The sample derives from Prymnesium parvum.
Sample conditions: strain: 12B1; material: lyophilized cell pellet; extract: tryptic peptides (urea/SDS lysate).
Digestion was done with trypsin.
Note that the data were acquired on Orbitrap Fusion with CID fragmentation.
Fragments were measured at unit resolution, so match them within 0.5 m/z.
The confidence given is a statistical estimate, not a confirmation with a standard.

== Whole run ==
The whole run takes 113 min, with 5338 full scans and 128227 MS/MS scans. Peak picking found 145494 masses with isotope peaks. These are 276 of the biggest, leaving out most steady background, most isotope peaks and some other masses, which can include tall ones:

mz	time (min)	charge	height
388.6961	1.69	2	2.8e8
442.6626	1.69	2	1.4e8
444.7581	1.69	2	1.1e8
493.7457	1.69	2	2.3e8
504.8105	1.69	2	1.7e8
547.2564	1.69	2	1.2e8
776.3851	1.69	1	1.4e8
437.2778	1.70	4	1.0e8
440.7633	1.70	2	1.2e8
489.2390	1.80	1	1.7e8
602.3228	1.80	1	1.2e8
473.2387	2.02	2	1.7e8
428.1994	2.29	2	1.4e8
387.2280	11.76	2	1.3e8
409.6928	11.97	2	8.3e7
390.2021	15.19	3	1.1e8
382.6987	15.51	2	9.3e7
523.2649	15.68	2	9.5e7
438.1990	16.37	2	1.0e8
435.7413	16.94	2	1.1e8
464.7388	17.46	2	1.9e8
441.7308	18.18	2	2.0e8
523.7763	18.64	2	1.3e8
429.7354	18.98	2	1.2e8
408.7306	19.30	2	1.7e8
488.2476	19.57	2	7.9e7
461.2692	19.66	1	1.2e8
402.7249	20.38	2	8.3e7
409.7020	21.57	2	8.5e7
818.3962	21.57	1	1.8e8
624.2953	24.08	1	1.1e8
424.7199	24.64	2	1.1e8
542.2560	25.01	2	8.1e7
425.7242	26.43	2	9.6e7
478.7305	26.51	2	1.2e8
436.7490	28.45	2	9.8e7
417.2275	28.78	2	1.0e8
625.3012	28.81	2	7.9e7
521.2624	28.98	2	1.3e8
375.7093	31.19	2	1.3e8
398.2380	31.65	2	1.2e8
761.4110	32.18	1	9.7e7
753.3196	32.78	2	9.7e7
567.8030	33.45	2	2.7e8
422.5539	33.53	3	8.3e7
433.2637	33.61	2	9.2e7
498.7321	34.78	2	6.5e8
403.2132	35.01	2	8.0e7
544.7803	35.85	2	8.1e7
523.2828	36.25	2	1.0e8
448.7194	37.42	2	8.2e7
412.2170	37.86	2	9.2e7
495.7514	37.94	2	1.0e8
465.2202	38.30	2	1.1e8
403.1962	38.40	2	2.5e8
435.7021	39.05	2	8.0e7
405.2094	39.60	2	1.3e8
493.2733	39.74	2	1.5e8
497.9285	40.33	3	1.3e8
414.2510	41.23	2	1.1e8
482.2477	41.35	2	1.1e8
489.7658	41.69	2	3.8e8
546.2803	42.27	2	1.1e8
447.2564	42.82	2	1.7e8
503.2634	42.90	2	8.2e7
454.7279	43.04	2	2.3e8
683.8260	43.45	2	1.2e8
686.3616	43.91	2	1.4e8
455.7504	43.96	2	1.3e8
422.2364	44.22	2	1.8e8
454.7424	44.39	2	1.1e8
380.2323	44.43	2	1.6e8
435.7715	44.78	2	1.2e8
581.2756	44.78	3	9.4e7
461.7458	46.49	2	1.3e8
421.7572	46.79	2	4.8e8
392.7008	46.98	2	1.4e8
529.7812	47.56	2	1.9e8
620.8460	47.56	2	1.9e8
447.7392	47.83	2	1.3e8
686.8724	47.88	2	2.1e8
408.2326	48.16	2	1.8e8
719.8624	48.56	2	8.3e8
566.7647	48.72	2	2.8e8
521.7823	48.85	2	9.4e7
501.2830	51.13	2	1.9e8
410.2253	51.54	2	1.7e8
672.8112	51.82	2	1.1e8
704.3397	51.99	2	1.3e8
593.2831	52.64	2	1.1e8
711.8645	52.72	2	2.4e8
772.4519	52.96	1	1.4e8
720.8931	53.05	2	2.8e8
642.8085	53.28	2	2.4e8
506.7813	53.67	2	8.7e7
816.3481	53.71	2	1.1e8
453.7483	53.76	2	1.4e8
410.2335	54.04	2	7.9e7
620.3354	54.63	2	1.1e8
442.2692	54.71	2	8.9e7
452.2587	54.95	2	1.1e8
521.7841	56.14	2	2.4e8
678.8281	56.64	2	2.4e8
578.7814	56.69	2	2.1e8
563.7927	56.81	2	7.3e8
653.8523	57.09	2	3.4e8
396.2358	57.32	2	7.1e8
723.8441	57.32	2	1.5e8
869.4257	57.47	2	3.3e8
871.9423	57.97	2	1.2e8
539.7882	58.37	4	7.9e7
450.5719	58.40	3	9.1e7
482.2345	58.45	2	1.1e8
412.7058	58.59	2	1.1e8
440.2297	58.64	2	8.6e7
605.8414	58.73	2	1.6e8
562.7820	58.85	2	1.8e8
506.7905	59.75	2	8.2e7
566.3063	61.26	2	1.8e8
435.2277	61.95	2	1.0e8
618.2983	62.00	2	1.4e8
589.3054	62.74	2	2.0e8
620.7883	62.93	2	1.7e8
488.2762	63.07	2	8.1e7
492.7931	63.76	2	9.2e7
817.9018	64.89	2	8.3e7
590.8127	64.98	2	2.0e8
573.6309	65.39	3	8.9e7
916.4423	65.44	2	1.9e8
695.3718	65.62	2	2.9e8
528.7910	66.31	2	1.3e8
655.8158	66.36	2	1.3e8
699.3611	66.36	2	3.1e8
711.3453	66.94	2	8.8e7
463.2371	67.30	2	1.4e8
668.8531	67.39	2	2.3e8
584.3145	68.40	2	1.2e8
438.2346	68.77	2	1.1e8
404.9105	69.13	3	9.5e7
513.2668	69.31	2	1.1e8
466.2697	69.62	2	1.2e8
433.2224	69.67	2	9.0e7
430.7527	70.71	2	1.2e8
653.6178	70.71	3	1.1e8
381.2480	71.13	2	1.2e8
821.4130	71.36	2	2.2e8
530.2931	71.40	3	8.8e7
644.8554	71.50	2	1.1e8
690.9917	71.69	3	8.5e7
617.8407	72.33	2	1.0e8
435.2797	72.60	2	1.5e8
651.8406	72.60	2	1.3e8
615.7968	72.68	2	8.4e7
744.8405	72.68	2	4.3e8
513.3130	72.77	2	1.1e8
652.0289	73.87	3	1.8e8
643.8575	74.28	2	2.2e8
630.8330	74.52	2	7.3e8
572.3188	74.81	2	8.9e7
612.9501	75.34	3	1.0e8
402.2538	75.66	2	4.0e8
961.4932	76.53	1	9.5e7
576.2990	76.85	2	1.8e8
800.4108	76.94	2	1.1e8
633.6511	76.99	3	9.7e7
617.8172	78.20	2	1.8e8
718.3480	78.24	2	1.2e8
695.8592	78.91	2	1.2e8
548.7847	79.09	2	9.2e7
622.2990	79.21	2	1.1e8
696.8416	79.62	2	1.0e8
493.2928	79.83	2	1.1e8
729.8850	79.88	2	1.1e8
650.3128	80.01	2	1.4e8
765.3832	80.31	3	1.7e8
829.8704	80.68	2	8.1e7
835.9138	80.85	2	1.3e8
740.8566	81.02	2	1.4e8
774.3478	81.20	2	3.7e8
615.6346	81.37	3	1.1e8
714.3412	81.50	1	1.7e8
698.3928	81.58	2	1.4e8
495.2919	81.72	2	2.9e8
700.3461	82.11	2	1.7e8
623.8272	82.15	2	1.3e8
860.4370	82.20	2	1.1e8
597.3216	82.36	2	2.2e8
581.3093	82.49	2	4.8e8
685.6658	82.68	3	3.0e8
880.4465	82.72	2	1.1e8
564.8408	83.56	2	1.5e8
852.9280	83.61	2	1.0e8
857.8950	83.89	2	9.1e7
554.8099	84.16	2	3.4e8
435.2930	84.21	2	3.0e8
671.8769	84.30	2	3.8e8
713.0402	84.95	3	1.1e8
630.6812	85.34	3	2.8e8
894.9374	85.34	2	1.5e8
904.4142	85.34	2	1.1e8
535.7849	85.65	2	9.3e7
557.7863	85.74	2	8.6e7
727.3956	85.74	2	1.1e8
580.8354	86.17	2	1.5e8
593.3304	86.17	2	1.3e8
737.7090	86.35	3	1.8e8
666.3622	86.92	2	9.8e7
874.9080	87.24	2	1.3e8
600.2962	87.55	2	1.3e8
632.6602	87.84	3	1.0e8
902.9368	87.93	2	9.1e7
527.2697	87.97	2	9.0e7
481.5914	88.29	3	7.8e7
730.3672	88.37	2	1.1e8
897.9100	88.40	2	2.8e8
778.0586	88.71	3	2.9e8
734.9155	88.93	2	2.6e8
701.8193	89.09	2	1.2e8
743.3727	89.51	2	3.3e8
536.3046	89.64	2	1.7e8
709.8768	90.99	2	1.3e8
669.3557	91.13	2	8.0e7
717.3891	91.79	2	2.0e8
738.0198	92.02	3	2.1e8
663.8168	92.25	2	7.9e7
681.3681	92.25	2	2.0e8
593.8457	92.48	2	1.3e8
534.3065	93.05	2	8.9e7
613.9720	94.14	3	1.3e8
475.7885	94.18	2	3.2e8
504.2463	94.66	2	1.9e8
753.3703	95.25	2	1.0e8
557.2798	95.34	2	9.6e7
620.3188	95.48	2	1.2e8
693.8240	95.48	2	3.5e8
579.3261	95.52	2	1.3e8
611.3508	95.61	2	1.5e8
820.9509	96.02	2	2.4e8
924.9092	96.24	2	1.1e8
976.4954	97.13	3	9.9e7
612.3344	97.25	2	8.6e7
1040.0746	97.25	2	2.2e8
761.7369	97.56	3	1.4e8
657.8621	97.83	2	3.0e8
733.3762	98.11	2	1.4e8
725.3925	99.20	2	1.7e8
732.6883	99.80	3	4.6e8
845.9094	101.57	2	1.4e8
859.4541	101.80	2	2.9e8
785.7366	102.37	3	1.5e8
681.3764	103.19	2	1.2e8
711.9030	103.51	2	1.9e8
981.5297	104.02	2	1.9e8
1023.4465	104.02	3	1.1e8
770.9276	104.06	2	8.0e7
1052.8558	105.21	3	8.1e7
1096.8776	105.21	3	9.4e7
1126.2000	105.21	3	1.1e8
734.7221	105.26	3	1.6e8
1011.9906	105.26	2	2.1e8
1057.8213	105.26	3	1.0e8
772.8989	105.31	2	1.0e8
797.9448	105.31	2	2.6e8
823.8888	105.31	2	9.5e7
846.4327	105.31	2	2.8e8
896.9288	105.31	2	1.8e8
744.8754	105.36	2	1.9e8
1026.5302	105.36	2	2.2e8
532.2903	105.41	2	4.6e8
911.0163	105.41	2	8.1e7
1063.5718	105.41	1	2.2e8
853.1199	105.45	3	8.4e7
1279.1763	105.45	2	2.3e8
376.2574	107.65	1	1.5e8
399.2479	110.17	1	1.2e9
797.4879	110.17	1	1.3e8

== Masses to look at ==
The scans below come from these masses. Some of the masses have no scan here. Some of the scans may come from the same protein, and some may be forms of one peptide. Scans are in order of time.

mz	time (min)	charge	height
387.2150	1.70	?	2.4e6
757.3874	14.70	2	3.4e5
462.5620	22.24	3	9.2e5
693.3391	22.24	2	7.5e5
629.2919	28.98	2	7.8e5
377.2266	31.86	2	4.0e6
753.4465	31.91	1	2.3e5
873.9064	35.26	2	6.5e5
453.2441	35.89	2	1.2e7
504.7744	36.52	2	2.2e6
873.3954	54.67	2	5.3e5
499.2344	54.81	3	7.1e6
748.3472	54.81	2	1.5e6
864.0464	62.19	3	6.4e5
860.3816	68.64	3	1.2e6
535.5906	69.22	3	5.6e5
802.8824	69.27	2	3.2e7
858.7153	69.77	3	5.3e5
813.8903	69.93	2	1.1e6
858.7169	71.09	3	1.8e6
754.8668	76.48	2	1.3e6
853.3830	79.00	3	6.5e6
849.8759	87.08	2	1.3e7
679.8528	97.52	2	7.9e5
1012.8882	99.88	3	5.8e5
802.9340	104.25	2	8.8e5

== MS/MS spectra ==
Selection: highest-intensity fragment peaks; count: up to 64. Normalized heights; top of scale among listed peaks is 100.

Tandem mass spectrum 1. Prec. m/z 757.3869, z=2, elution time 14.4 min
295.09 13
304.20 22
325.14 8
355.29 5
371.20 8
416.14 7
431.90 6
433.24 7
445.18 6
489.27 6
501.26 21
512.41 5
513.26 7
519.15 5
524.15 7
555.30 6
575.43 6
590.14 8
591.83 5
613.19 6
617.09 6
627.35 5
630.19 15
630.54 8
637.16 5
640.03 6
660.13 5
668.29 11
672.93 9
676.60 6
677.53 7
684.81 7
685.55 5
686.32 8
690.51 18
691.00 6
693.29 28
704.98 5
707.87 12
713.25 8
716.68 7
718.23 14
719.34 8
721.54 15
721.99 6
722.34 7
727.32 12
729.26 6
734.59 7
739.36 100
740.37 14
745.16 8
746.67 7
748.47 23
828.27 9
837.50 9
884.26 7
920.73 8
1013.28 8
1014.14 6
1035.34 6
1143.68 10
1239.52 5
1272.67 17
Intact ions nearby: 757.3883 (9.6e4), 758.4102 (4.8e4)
Peptide call: KLEEGETPEPEKK - 0.99
From: 40S ribosomal protein S8 (AB1Y20_020373, A0AB34JWR5)
What each peak is: 501.26 = y4, 630.19 = y5, 727.32 = y6, 828.27 = y7, 1143.68 = y10, 1272.67 = y11, 693.29 = y12++, 371.20 = b3, 686.32 = b6, 884.26 = b8, 1013.28 = b9, 1239.52 = b11, 613.19 = y5-NH3, 668.29 = b6-H2O, 748.47 = precursor-H2O++, 1014.14 = b9 isotope

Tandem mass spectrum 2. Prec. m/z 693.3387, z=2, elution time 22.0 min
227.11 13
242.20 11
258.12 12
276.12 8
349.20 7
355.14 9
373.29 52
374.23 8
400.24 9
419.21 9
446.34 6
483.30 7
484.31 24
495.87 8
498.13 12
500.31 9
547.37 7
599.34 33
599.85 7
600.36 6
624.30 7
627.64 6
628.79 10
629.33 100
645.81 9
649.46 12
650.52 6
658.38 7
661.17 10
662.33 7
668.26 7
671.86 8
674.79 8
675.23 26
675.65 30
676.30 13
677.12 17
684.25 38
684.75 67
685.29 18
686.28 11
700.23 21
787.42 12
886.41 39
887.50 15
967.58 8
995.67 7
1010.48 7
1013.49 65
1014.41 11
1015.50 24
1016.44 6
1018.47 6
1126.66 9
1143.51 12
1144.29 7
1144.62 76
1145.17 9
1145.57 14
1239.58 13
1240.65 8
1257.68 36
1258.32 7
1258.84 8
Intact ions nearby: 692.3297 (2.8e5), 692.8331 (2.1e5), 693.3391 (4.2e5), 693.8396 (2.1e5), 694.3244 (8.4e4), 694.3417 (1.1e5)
Compared with scan 1, this peptide measures about 128.10 Da lighter. Shared peaks include that scan's b9 and b11. Shifted by that mass, divided by the ion's charge: scan 1's y4 to 373.29 (y3 here), y6 to 599.34 (y5 here), y10 to 1015.50 (y9 here), y11 to 1144.62 (y10 here), y12++ to 629.33 (y11++ here).
Peptide call: KLEEGETPEPEK - 0.99
From: 40S ribosomal protein S8 (AB1Y20_020373, A0AB34JWR5)
What each peak is: 276.12 = y2, 373.29 = y3, 599.34 = y5, 886.41 = y8, 1015.50 = y9, 1144.62 = y10, 1257.68 = y11, 629.33 = y11++, 242.20 = b2, 500.31 = b4, 787.42 = b7, 1013.49 = b9, 1239.58 = b11, 258.12 = y2-H2O, 355.14 = y3-H2O, 484.31 = y4-H2O, 483.30 = b4-NH3, 668.26 = b6-H2O, 658.38 = a6, 684.75 = precursor-H2O++, 374.23 = y3 isotope, 887.50 = y8 isotope, 1014.41 = b9 isotope, 1016.44 = y9 isotope

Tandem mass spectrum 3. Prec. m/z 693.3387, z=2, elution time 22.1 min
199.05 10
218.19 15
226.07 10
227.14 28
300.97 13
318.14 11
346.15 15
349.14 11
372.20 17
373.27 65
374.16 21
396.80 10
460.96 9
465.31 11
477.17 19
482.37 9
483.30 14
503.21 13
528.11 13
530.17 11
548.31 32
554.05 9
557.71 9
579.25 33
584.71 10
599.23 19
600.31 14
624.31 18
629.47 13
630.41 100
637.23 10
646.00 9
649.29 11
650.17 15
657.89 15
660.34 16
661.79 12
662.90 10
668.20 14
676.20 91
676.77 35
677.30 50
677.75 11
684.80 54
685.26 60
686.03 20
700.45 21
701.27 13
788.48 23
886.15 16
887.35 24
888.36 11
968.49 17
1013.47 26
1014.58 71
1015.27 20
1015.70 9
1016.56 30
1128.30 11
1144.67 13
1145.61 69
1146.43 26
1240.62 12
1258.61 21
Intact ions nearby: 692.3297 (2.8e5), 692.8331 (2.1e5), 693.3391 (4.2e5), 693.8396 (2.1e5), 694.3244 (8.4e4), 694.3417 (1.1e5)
Same precursor as scan 2 and at about the same time. Recurring here: scan 2's b9, y3, y5, y9, y10 and y11++.
Peptide call: KLEEGETPEPEK - 0.99
From: 40S ribosomal protein S8 (AB1Y20_020373, A0AB34JWR5)
What each peak is: 373.27 = y3, 599.23 = y5, 700.45 = y6, 1015.27 = y9, 1144.67 = y10, 629.47 = y11++, 1013.47 = b9, 1240.62 = y11-NH3, 482.37 = b4-H2O, 483.30 = b4-NH3, 668.20 = b6-H2O, 685.26 = precursor-NH3++, 374.16 = y3 isotope, 701.27 = y6 isotope

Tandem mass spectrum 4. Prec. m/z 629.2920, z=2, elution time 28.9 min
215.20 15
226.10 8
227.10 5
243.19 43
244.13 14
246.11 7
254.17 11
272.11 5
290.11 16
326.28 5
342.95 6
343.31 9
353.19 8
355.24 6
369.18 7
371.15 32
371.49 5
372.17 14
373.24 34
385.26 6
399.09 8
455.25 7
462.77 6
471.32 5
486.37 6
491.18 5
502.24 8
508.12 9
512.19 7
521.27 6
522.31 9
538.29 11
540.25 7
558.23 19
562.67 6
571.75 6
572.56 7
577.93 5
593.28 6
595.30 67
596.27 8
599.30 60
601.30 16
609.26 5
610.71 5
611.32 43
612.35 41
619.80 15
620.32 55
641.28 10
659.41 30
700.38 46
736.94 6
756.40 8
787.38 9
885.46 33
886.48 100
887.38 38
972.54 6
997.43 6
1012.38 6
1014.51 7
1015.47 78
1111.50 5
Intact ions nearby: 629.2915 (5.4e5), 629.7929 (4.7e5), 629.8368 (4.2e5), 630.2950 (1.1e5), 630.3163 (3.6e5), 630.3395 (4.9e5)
Against scan 2, this peptide measures about 128.09 Da lighter. Shared peaks include scan 2's y3, y5, y8 and y9. Moved by the same mass: scan 2's b4 to 372.17 (b3 here), b7 to 659.41 (b6 here), b9 to 885.46 (b8 here), b11 to 1111.50 (b10 here).
Peptide call: LEEGETPEPEK - 0.99
From: 40S ribosomal protein S8 (AB1Y20_020373, A0AB34JWR5)
What each peak is: 373.24 = y3, 502.24 = y4, 599.30 = y5, 700.38 = y6, 886.48 = y8, 1015.47 = y9, 508.12 = y9++, 243.19 = b2, 372.17 = b3, 558.23 = b5, 659.41 = b6, 756.40 = b7, 885.46 = b8, 1111.50 = b10, 355.24 = y3-H2O, 997.43 = y9-H2O, 226.10 = b2-NH3, 540.25 = b5-H2O, 641.28 = b6-H2O, 215.20 = a2, 620.32 = precursor-H2O++, 887.38 = y8 isotope

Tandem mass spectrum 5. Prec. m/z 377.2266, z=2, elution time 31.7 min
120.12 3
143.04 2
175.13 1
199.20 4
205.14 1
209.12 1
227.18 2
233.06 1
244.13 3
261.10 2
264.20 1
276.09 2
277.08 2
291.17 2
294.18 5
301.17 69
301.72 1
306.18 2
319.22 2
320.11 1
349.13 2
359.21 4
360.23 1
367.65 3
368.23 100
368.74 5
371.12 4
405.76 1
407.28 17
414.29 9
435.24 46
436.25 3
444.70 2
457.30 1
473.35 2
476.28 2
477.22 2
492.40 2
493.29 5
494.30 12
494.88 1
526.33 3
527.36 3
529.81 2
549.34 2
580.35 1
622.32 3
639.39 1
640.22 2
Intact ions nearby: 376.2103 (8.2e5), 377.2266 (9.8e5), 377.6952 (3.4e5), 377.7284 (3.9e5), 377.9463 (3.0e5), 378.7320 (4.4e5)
Peptide call: EPIIGPK - 0.95
From: Uncharacterized protein (AB1Y20_018303, A0AB34JRV2)
What each peak is: 244.13 = y2, 301.17 = y3, 414.29 = y4, 435.24 = b4-H2O, 199.20 = a2, 368.23 = precursor-H2O++, 436.25 = b4-H2O isotope

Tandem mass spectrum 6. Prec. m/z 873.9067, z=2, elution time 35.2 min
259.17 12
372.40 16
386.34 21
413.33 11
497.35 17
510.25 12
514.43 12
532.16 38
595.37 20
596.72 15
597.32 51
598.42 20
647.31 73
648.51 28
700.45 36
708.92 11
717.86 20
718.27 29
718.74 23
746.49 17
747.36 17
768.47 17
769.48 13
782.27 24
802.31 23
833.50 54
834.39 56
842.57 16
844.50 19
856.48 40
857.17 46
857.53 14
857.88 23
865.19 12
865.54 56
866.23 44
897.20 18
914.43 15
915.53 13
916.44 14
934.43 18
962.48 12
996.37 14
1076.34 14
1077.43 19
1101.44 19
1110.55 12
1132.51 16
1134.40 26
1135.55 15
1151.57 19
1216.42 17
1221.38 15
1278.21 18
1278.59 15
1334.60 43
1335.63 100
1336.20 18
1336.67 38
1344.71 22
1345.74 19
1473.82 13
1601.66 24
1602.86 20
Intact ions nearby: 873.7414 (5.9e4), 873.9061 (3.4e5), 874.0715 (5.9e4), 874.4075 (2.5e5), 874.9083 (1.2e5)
Peptide call: IAEVGGSGNESVDEQQK - 0.99
From: RRM domain-containing protein (AB1Y20_003733, A0AB34J7E3)
What each peak is: 532.16 = y4, 647.31 = y5, 746.49 = y6, 833.50 = y7, 962.48 = y8, 1076.34 = y9, 1334.60 = y13, 413.33 = b4, 914.43 = b10, 1344.71 = b14, 768.47 = b9-NH3, 865.19 = precursor-H2O++, 648.51 = y5 isotope, 1345.74 = b14 isotope

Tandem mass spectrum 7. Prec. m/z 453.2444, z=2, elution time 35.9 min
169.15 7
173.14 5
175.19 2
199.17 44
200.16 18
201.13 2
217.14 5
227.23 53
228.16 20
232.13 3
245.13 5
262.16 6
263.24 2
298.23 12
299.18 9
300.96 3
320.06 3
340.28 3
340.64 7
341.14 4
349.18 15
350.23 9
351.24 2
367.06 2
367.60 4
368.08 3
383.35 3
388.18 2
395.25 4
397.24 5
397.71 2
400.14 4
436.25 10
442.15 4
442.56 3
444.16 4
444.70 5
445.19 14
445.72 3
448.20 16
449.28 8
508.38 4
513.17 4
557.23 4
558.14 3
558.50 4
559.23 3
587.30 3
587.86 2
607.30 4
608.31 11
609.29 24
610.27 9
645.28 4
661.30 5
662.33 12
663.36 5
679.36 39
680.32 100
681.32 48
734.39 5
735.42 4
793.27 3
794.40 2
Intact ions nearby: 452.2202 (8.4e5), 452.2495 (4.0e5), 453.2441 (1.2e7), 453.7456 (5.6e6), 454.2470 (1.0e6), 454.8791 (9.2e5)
Peptide call: LLAC[Carbamidomethyl]VSSR - 0.99
From: 40S ribosomal protein S8 (AB1Y20_020373, A0AB34JWR5)
What each peak is: 175.19 = y1, 262.16 = y2, 349.18 = y3, 448.20 = y4, 608.31 = y5, 679.36 = y6, 227.23 = b2, 298.23 = b3, 557.23 = b5, 245.13 = y2-NH3, 661.30 = y6-H2O, 662.33 = y6-NH3, 199.17 = a2, 663.36 = y6-NH3 isotope

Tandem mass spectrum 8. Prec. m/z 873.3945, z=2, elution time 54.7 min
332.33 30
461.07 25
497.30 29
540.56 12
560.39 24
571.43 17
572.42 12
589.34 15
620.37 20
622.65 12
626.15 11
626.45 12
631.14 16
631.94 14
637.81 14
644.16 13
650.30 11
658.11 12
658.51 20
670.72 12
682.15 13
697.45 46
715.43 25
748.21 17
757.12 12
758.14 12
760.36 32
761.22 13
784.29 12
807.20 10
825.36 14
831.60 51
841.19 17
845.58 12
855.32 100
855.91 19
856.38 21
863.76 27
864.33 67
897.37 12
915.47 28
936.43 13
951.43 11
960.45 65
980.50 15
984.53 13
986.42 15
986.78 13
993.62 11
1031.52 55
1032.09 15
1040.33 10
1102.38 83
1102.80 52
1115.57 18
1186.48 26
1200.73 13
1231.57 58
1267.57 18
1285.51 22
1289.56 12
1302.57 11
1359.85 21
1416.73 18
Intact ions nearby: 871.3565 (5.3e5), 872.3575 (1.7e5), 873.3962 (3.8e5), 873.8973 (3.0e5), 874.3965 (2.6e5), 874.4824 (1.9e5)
Peptide call: ASGGGGGAEAAEAEAVEAGGK - 0.99
From: RNA helicase (AB1Y20_018312, A0AB34JNG2)
What each peak is: 332.33 = y4, 461.07 = y5, 560.39 = y6, 631.14 = y7, 760.36 = y8, 831.60 = y9, 960.45 = y10, 1031.52 = y11, 1102.38 = y12, 1231.57 = y13, 1302.57 = y14, 1359.85 = y15, 1416.73 = y16, 644.16 = b9, 715.43 = b10, 915.47 = b12, 986.42 = b13, 1115.57 = b14, 1186.48 = b15, 1285.51 = b16, 497.30 = b8-H2O, 626.15 = b9-H2O, 697.45 = b10-H2O, 897.37 = b12-H2O, 1267.57 = b16-H2O, 864.33 = precursor-H2O++, 761.22 = y8 isotope

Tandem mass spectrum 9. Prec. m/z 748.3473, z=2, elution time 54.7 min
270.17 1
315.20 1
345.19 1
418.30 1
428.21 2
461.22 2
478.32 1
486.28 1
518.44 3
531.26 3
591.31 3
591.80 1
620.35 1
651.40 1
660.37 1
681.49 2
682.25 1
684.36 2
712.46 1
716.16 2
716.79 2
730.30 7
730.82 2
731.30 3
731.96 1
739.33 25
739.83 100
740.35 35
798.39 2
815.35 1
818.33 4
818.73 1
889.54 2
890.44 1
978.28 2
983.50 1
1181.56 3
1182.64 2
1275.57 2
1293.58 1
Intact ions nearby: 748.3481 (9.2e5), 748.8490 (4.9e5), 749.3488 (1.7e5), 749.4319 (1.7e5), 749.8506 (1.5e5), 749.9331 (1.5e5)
Peptide call: QWYEAHYGSAVGK - 0.99
From: 40S ribosomal protein S8 (AB1Y20_020373, A0AB34JWR5)
What each peak is: 681.49 = y7, 818.33 = y8, 1181.56 = y11, 591.31 = y11++, 798.39 = b6-NH3, 1275.57 = b11-NH3, 739.83 = precursor-H2O++, 1182.64 = y11 isotope

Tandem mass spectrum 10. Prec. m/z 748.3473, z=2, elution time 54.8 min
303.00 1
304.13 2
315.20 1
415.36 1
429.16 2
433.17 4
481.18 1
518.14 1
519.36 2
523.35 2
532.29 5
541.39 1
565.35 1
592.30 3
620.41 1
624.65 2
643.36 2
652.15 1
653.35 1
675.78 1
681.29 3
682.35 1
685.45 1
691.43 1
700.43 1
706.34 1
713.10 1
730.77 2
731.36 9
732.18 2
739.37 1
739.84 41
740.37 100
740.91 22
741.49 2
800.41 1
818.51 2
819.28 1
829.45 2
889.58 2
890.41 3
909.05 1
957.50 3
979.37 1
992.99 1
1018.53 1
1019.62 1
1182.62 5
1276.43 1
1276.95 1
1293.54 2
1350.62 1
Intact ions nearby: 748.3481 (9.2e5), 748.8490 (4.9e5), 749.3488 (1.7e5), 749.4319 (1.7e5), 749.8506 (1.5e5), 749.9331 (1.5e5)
Peptide call: QWYEAHYGSAVGK - 0.99
From: 40S ribosomal protein S8 (AB1Y20_020373, A0AB34JWR5)
What each peak is: 681.29 = y7, 818.51 = y8, 739.84 = precursor-H2O++, 682.35 = y7 isotope

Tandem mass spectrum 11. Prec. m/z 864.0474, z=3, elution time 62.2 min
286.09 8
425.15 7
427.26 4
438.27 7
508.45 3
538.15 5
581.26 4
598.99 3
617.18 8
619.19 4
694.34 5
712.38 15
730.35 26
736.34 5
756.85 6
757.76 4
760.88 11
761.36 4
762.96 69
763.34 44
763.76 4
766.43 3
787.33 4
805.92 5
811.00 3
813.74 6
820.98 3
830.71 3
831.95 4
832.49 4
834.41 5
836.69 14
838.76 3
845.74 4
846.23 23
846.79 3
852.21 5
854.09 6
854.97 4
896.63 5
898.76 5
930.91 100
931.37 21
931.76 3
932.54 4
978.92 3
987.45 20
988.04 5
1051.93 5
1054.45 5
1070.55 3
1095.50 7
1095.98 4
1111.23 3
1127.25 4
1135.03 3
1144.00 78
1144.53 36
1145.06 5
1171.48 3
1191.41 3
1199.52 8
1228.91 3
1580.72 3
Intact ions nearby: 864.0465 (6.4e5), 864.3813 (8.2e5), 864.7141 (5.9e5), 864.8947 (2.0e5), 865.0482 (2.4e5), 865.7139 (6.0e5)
Peptide call: SSEPSELPSGVIVHNDDM[Oxidation]ATGM[Oxidation]ER - 0.90
From: Uncharacterized protein (AB1Y20_018303, A0AB34JRV2)
What each peak is: 1171.48 = y10, 760.88 = y13++, 930.91 = y17++, 987.45 = y18++, 1051.93 = y19++, 1095.50 = y20++, 762.96 = y21+++, 617.18 = b6, 730.35 = b7, 712.38 = b7-H2O, 286.09 = b3-H2O or y2-H2O, 1144.00 = y21++ or b22++

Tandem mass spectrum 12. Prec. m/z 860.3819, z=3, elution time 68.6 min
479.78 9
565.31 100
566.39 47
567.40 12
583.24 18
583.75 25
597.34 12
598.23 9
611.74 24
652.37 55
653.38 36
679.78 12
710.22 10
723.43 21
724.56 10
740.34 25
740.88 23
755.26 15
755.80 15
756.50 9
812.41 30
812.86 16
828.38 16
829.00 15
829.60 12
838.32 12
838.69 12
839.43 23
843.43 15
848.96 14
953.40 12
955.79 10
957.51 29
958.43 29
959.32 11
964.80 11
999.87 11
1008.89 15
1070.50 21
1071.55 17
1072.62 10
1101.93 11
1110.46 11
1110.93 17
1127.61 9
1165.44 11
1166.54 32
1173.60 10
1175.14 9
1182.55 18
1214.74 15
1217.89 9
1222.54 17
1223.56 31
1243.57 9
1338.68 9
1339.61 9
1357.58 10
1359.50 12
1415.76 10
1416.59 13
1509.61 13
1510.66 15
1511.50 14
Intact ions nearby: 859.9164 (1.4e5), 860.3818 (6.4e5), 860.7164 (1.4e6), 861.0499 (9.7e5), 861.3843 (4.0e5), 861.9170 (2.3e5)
Peptide call: TMKPAEGIEIGDDGPDDDASPSYAK - 0.99
From: Formin-like protein (AB1Y20_000433, A0AB34K8I5)
What each peak is: 565.31 = y5, 652.37 = y6, 723.43 = y7, 838.32 = y8, 953.40 = y9, 1165.44 = y11, 583.24 = y11++, 1222.54 = y12, 611.74 = y12++, 1509.61 = y15, 755.26 = y15++, 828.38 = b8, 957.51 = b9, 1070.50 = b10, 1127.61 = b11, 1357.58 = b13, 566.39 = y5 isotope, 724.56 = y7 isotope, 1071.55 = b10 isotope, 1510.66 = y15 isotope

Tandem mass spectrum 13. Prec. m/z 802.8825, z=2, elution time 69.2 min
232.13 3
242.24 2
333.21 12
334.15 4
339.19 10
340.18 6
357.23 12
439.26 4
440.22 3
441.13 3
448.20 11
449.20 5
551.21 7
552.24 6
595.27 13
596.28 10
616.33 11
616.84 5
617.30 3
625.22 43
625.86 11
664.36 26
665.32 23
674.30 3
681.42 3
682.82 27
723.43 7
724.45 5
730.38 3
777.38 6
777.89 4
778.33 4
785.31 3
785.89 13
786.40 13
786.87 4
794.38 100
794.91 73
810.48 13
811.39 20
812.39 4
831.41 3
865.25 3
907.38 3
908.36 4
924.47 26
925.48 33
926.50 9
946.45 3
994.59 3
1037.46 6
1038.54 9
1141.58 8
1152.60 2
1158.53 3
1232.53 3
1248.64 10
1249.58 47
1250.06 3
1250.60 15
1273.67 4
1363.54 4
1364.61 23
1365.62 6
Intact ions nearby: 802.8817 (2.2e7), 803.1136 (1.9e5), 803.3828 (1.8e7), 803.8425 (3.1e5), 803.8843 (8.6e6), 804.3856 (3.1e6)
Peptide call: QLDPNLNSQFDTGR - 0.99
From: 40S ribosomal protein S8 (AB1Y20_020373, A0AB34JWR5)
What each peak is: 232.13 = y2, 333.21 = y3, 448.20 = y4, 595.27 = y5, 723.43 = y6, 810.48 = y7, 924.47 = y8, 1037.46 = y9, 1248.64 = y11, 625.22 = y11++, 1363.54 = y12, 242.24 = b2, 357.23 = b3, 681.42 = b6, 907.38 = y8-NH3, 339.19 = b3-H2O, 551.21 = b5-NH3, 664.36 = b6-NH3, 777.38 = b7-H2O, 794.38 = precursor-H2O++, 449.20 = y4 isotope

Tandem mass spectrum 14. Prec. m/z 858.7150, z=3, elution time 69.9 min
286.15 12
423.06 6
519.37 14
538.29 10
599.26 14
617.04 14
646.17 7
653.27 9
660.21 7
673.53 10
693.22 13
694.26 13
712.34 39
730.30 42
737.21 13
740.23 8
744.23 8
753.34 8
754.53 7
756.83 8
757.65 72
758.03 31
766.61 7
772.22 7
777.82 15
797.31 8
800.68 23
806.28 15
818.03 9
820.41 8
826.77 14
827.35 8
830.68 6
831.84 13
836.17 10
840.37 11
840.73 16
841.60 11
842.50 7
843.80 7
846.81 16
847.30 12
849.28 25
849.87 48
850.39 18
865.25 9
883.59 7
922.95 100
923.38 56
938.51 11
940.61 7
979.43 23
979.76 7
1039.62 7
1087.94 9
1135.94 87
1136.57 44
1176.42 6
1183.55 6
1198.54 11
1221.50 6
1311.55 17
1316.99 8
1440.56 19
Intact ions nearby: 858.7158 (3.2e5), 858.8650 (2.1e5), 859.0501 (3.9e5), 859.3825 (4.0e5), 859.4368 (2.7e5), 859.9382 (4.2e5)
Against scan 11, this peptide measures about 16.00 Da lighter. Shared peaks include scan 11's b6 and b7. Moved by the same mass, divided by the ion's charge: that scan's y17++ to 922.95, y18++ to 979.43, y20++ to 1087.94, y21+++ to 757.65.
Peptide call: SSEPSELPSGVIVHNDDM[Oxidation]ATGMER - 0.75; alternatively SSEPSELPSGVIVHNDDMATGM[Oxidation]ER - 0.15
From: Uncharacterized protein (AB1Y20_018303, A0AB34JRV2)
What each peak is (first sequence): 830.68 = y15++, 922.95 = y17++, 979.43 = y18++, 1087.94 = y20++, 757.65 = y21+++, 617.04 = b6, 730.30 = b7, 827.35 = b8, 1183.55 = b12, 646.17 = y6-H2O, 599.26 = b6-H2O, 712.34 = b7-H2O, 286.15 = y2-H2O or b3-H2O, 1135.94 = y21++ or b22++

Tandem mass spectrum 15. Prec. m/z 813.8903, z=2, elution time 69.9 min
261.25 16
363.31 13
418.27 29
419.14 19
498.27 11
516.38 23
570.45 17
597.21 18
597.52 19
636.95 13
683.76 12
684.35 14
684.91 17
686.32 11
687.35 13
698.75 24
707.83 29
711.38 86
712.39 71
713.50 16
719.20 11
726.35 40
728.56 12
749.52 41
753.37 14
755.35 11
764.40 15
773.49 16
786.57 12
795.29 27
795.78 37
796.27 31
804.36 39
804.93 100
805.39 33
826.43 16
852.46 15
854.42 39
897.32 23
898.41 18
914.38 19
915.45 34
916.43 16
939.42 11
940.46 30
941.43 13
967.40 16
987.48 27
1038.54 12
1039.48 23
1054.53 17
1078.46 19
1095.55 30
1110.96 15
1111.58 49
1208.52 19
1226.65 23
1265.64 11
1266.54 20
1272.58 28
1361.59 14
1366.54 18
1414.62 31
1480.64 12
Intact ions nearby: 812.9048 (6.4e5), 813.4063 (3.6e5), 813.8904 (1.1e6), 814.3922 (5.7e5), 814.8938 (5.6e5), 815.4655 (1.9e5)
Peptide call: VLSTDGSLQESFSEK - 0.99
From: Formin-like protein (AB1Y20_000433, A0AB34K8I5)
What each peak is: 363.31 = y3, 597.21 = y5, 726.35 = y6, 854.42 = y7, 967.40 = y8, 1054.53 = y9, 1111.58 = y10, 1226.65 = y11, 1414.62 = y13, 707.83 = y13++, 764.40 = y14++, 516.38 = b5, 773.49 = b8, 1480.64 = b14, 498.27 = b5-H2O, 755.35 = b8-H2O or y14-H2O++, 804.93 = precursor-H2O++

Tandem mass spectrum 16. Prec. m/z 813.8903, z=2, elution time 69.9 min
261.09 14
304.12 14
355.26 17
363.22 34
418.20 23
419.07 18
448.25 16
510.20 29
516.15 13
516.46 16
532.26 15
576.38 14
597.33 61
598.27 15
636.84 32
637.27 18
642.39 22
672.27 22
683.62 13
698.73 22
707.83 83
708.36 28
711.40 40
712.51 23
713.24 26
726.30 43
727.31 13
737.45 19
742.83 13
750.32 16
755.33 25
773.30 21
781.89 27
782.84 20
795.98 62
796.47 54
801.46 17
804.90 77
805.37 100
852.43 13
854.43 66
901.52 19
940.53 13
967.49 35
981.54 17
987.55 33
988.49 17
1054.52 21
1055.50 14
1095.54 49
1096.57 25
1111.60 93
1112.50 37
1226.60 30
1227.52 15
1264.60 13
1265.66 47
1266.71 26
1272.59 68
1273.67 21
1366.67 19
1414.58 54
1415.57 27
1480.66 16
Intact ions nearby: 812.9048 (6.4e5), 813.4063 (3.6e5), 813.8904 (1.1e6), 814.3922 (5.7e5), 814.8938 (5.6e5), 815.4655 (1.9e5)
The same precursor as scan 15 and at about the same time. The peaks in common include scan 15's y6, y7, y8, y9, y10, y11, y13 and y13++.
Peptide call: VLSTDGSLQESFSEK - 0.99
From: Formin-like protein (AB1Y20_000433, A0AB34K8I5)
What each peak is: 363.22 = y3, 510.20 = y4, 597.33 = y5, 726.30 = y6, 854.43 = y7, 967.49 = y8, 1054.52 = y9, 1111.60 = y10, 1226.60 = y11, 1414.58 = y13, 707.83 = y13++, 516.15 = b5, 773.30 = b8, 901.52 = b9, 1264.60 = b12, 1480.66 = b14, 642.39 = b7-H2O, 755.33 = b8-H2O or y14-H2O++, 805.37 = precursor-H2O++, 598.27 = y5 isotope, 727.31 = y6 isotope, 1055.50 = y9 isotope, 1112.50 = y10 isotope, 1227.52 = y11 isotope, 1415.57 = y13 isotope

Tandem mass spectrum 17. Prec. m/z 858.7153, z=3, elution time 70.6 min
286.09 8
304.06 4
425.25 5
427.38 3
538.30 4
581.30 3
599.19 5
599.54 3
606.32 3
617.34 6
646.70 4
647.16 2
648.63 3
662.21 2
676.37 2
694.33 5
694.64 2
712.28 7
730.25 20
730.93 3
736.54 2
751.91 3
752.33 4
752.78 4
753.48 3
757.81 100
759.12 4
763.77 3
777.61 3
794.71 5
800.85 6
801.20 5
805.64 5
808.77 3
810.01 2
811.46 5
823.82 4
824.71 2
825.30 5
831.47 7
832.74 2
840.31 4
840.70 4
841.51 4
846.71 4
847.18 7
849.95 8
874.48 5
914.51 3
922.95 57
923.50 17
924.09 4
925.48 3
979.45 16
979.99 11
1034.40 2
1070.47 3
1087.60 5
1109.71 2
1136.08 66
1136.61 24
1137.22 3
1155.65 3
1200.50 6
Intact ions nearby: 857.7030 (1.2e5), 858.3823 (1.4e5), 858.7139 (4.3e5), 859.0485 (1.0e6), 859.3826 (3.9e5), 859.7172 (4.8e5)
Compared with scan 11, this peptide measures about 16.00 Da lighter. Recurring here: that scan's b6 and b7. Shifted by that mass, divided by the ion's charge: scan 11's y10 to 1155.65, y17++ to 922.95, y18++ to 979.45, y20++ to 1087.60, y21+++ to 757.81.
Peptide call: SSEPSELPSGVIVHNDDMATGM[Oxidation]ER - 0.55; alternatively SSEPSELPSGVIVHNDDM[Oxidation]ATGMER - 0.40
From: Uncharacterized protein (AB1Y20_018303, A0AB34JRV2)
What each peak is (first sequence): 811.46 = y7, 1155.65 = y10, 922.95 = y17++, 979.45 = y18++, 1087.60 = y20++, 757.81 = y21+++, 617.34 = b6, 730.25 = b7, 914.51 = b9, 1070.47 = b11, 286.09 = b3-H2O or y2-H2O, 1136.08 = y21++ or b22++

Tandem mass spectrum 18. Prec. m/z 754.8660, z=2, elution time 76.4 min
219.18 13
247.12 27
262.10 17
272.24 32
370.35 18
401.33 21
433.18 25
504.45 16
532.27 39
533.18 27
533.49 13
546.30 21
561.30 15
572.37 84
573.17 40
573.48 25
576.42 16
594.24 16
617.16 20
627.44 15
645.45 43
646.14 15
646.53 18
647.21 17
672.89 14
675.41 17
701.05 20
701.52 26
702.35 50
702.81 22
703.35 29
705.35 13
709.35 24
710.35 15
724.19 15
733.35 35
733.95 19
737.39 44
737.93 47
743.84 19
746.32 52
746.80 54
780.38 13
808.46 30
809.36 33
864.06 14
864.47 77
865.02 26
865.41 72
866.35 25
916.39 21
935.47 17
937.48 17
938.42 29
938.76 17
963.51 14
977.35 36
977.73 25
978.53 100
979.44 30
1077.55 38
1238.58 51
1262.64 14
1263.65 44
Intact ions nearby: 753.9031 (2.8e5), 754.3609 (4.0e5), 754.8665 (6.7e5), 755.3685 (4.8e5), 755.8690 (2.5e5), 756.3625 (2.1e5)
Peptide call: FVGEVLYEGNEPR - 0.99
From: Formin-like protein (AB1Y20_000433, A0AB34K8I5)
What each peak is: 272.24 = y2, 401.33 = y3, 572.37 = y5, 864.47 = y7, 977.35 = y8, 1262.64 = y11, 247.12 = b2, 433.18 = b4, 532.27 = b5, 645.45 = b6, 808.46 = b7, 937.48 = b8, 627.44 = b6-H2O, 219.18 = a2, 746.32 = precursor-H2O++, 573.17 = y5 isotope

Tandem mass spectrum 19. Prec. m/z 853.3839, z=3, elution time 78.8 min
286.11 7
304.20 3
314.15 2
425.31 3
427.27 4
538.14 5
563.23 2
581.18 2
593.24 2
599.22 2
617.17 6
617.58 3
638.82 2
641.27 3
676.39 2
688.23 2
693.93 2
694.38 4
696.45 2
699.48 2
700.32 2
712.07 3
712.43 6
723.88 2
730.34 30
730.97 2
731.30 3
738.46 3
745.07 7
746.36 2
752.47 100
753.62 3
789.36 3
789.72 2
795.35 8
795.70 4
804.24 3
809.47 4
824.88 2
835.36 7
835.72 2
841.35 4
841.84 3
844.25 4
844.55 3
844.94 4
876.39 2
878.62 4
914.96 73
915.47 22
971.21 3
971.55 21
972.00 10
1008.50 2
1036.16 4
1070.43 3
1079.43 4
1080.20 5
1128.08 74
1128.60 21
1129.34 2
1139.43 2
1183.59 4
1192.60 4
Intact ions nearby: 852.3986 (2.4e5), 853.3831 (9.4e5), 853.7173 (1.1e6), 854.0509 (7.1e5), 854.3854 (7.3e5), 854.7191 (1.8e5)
Compared with scan 11, the neutral mass is about 31.99 Da lighter. The peaks in common include scan 11's b6 and b7. Shifted by that mass, divided by the ion's charge: that scan's y10 to 1139.43, y13++ to 745.07, y17++ to 914.96, y19++ to 1036.16, y21+++ to 752.47.
Peptide call: SSEPSELPSGVIVHNDDMATGMER - 0.99
From: Uncharacterized protein (AB1Y20_018303, A0AB34JRV2)
What each peak is: 593.24 = y5, 795.35 = y7, 1139.43 = y10, 745.07 = y13++, 914.96 = y17++, 1036.16 = y19++, 752.47 = y21+++, 617.17 = b6, 730.34 = b7, 1070.43 = b11, 599.22 = b6-H2O, 809.47 = b8-H2O, 971.55 = y18++ or b10, 1128.08 = y21++ or b22++

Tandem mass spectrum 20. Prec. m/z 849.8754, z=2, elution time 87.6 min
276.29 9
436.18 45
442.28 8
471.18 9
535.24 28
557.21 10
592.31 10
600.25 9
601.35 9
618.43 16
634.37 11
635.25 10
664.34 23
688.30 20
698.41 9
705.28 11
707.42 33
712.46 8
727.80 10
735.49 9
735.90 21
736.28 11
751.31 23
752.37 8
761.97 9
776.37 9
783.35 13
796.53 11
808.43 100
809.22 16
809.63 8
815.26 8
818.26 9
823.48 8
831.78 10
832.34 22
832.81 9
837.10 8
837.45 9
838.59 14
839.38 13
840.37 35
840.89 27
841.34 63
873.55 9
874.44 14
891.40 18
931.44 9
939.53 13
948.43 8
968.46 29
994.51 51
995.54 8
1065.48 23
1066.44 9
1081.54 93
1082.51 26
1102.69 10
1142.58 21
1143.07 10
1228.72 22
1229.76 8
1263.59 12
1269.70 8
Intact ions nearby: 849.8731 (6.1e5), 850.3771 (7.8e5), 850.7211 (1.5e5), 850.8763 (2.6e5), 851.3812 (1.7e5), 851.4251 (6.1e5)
Peptide call: LDAGNFSWGSEVC[Carbamidomethyl]TR - 0.99
From: 40S ribosomal protein S8 (AB1Y20_020373, A0AB34JWR5)
What each peak is: 276.29 = y2, 436.18 = y3, 535.24 = y4, 664.34 = y5, 751.31 = y6, 808.43 = y7, 994.51 = y8, 1081.54 = y9, 1228.72 = y10, 735.90 = y13++, 471.18 = b5, 618.43 = b6, 705.28 = b7, 891.40 = b8, 948.43 = b9, 1263.59 = b12, 600.25 = b6-H2O, 688.30 = b7-NH3, 873.55 = b8-H2O, 874.44 = b8-NH3, 931.44 = b9-NH3, 841.34 = precursor-H2O++, 752.37 = y6 isotope, 995.54 = y8 isotope, 1082.51 = y9 isotope, 1229.76 = y10 isotope

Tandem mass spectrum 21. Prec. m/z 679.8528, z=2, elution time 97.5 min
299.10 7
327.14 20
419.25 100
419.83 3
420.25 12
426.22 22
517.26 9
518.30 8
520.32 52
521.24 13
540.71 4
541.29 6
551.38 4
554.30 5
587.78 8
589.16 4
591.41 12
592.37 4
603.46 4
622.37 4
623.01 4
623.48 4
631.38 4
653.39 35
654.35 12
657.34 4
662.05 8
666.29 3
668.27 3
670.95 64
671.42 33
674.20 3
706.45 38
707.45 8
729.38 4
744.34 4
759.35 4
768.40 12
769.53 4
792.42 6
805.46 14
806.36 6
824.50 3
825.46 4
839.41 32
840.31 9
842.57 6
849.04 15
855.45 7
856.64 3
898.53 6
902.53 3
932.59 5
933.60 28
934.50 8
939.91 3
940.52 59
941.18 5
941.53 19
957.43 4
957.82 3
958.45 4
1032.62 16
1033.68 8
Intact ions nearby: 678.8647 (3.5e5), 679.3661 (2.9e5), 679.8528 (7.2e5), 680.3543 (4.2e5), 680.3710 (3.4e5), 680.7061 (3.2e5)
Peptide call: unknown

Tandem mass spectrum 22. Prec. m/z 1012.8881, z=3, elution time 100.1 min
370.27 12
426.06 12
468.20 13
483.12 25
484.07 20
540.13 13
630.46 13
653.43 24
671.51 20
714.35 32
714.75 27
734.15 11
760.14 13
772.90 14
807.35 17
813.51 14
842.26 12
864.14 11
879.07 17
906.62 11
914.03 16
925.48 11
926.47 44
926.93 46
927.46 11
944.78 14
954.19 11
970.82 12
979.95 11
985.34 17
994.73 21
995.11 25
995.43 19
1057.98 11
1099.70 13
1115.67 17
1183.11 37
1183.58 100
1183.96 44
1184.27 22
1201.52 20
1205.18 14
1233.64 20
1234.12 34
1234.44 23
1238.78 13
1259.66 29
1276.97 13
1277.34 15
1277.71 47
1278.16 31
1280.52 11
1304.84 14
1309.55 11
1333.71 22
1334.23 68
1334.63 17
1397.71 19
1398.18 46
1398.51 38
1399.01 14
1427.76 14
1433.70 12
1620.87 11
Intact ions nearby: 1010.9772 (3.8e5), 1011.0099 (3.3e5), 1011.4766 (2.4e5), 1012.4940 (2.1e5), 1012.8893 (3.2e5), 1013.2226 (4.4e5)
Peptide call: LQQLSTPADAALALQSPPHALVGTPAQLAR via the M+1 peak - 0.75; alternatively LQQLSTPADAALALQ[Deamidated]SPPHALVGTPAQLAR - 0.10
From: RNA helicase (AB1Y20_018312, A0AB34JNG2)
What each peak is (first sequence): 813.51 = y8, 1233.64 = y12, 1427.76 = y14, 714.35 = y14++, 914.03 = y18++, 1183.58 = y24++, 1234.12 = y25++, 1277.34 = y26++, 1334.23 = y27++, 1398.18 = y28++, 370.27 = b3, 671.51 = b6, 1280.52 = b13, 653.43 = b6-H2O, 926.47 = y28-H2O+++ or a9, 970.82 = y19++ or b19++

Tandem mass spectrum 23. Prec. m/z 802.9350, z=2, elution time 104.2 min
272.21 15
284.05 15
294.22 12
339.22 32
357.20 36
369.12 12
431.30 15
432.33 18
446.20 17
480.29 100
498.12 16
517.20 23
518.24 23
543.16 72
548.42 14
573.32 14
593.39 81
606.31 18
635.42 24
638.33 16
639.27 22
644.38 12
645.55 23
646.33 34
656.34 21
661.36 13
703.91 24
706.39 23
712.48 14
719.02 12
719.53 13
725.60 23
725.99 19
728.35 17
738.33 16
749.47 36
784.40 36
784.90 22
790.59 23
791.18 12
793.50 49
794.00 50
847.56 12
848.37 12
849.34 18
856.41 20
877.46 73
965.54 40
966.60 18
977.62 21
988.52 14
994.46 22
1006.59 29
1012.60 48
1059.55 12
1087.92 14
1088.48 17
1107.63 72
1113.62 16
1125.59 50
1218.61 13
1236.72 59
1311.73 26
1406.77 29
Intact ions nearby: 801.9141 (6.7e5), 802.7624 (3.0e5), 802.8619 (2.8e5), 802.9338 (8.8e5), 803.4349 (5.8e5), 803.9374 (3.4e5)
Peptide call: VVGLETEQGVIWFK - 0.99
From: Uncharacterized protein (AB1Y20_018303, A0AB34JRV2)
What each peak is: 294.22 = y2, 480.29 = y3, 593.39 = y4, 749.47 = y6, 877.46 = y7, 1006.59 = y8, 1107.63 = y9, 1236.72 = y10, 1406.77 = y12, 703.91 = y12++, 728.35 = b7, 856.41 = b8, 1012.60 = b10, 1125.59 = b11, 1311.73 = b12, 988.52 = y8-H2O, 1218.61 = y10-H2O, 994.46 = b10-H2O, 794.00 = precursor-H2O++

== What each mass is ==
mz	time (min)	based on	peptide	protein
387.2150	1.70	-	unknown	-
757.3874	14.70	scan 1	KLEEGETPEPEKK	40S ribosomal protein S8 (A0AB34JWR5)
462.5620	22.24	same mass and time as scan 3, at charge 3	KLEEGETPEPEK	40S ribosomal protein S8 (A0AB34JWR5)
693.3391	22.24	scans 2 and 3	KLEEGETPEPEK	40S ribosomal protein S8 (A0AB34JWR5)
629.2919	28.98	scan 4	LEEGETPEPEK	40S ribosomal protein S8 (A0AB34JWR5)
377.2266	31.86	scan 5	EPIIGPK	Uncharacterized protein (A0AB34JRV2)
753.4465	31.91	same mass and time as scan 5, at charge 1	EPIIGPK	Uncharacterized protein (A0AB34JRV2)
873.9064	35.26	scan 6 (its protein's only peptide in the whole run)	IAEVGGSGNESVDEQQK	RRM domain-containing protein (A0AB34J7E3) (rests on one peptide)
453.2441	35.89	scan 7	LLAC[Carbamidomethyl]VSSR	40S ribosomal protein S8 (A0AB34JWR5)
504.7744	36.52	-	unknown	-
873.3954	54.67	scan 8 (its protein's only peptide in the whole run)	ASGGGGGAEAAEAEAVEAGGK	RNA helicase (A0AB34JNG2) (rests on one peptide)
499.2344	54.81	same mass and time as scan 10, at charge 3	QWYEAHYGSAVGK	40S ribosomal protein S8 (A0AB34JWR5)
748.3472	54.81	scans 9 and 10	QWYEAHYGSAVGK	40S ribosomal protein S8 (A0AB34JWR5)
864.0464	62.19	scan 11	SSEPSELPSGVIVHNDDM[Oxidation]ATGM[Oxidation]ER	Uncharacterized protein (A0AB34JRV2)
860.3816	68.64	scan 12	TMKPAEGIEIGDDGPDDDASPSYAK	Formin-like protein (A0AB34K8I5)
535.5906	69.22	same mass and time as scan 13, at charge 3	QLDPNLNSQFDTGR	40S ribosomal protein S8 (A0AB34JWR5)
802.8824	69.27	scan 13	QLDPNLNSQFDTGR	40S ribosomal protein S8 (A0AB34JWR5)
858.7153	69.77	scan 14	SSEPSELPSGVIVHNDDM[Oxidation]ATGMER (site uncertain)	Uncharacterized protein (A0AB34JRV2)
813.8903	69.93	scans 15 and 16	VLSTDGSLQESFSEK	Formin-like protein (A0AB34K8I5)
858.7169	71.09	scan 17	SSEPSELPSGVIVHNDDMATGM[Oxidation]ER (site uncertain)	Uncharacterized protein (A0AB34JRV2)
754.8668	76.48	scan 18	FVGEVLYEGNEPR	Formin-like protein (A0AB34K8I5)
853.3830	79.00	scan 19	SSEPSELPSGVIVHNDDMATGMER	Uncharacterized protein (A0AB34JRV2)
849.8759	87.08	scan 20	LDAGNFSWGSEVC[Carbamidomethyl]TR	40S ribosomal protein S8 (A0AB34JWR5)
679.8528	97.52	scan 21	unknown	-
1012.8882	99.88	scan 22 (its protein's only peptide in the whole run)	LQQLSTPADAALALQSPPHALVGTPAQLAR via the M+1 peak (uncertain)	RNA helicase (A0AB34JNG2) (rests on one peptide)
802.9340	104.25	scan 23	VVGLETEQGVIWFK	Uncharacterized protein (A0AB34JRV2)

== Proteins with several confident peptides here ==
- Scans 1, 2, 3, 4, 7, 9, 10, 13 and 20: 7 peptides of 40S ribosomal protein S8 (AB1Y20_020373, A0AB34JWR5). These scans cover residues 60-74, 111-123, 127-139 and 156-177 of its 206 residues.
- Scans 5, 11, 14, 17, 19 and 23: 3 peptides of Uncharacterized protein (AB1Y20_018303, A0AB34JRV2). These scans cover residues 29-52, 66-72 and 89-102 of its 123 residues.
- Scans 8 and 22: 2 peptides of RNA helicase (AB1Y20_018312, A0AB34JNG2). These scans cover residues 196-225 and 397-417 of its 636 residues.
- Scans 12, 15, 16 and 18: 3 peptides of Formin-like protein (AB1Y20_000433, A0AB34K8I5). These scans cover residues 189-228 and 389-401 of its 899 residues.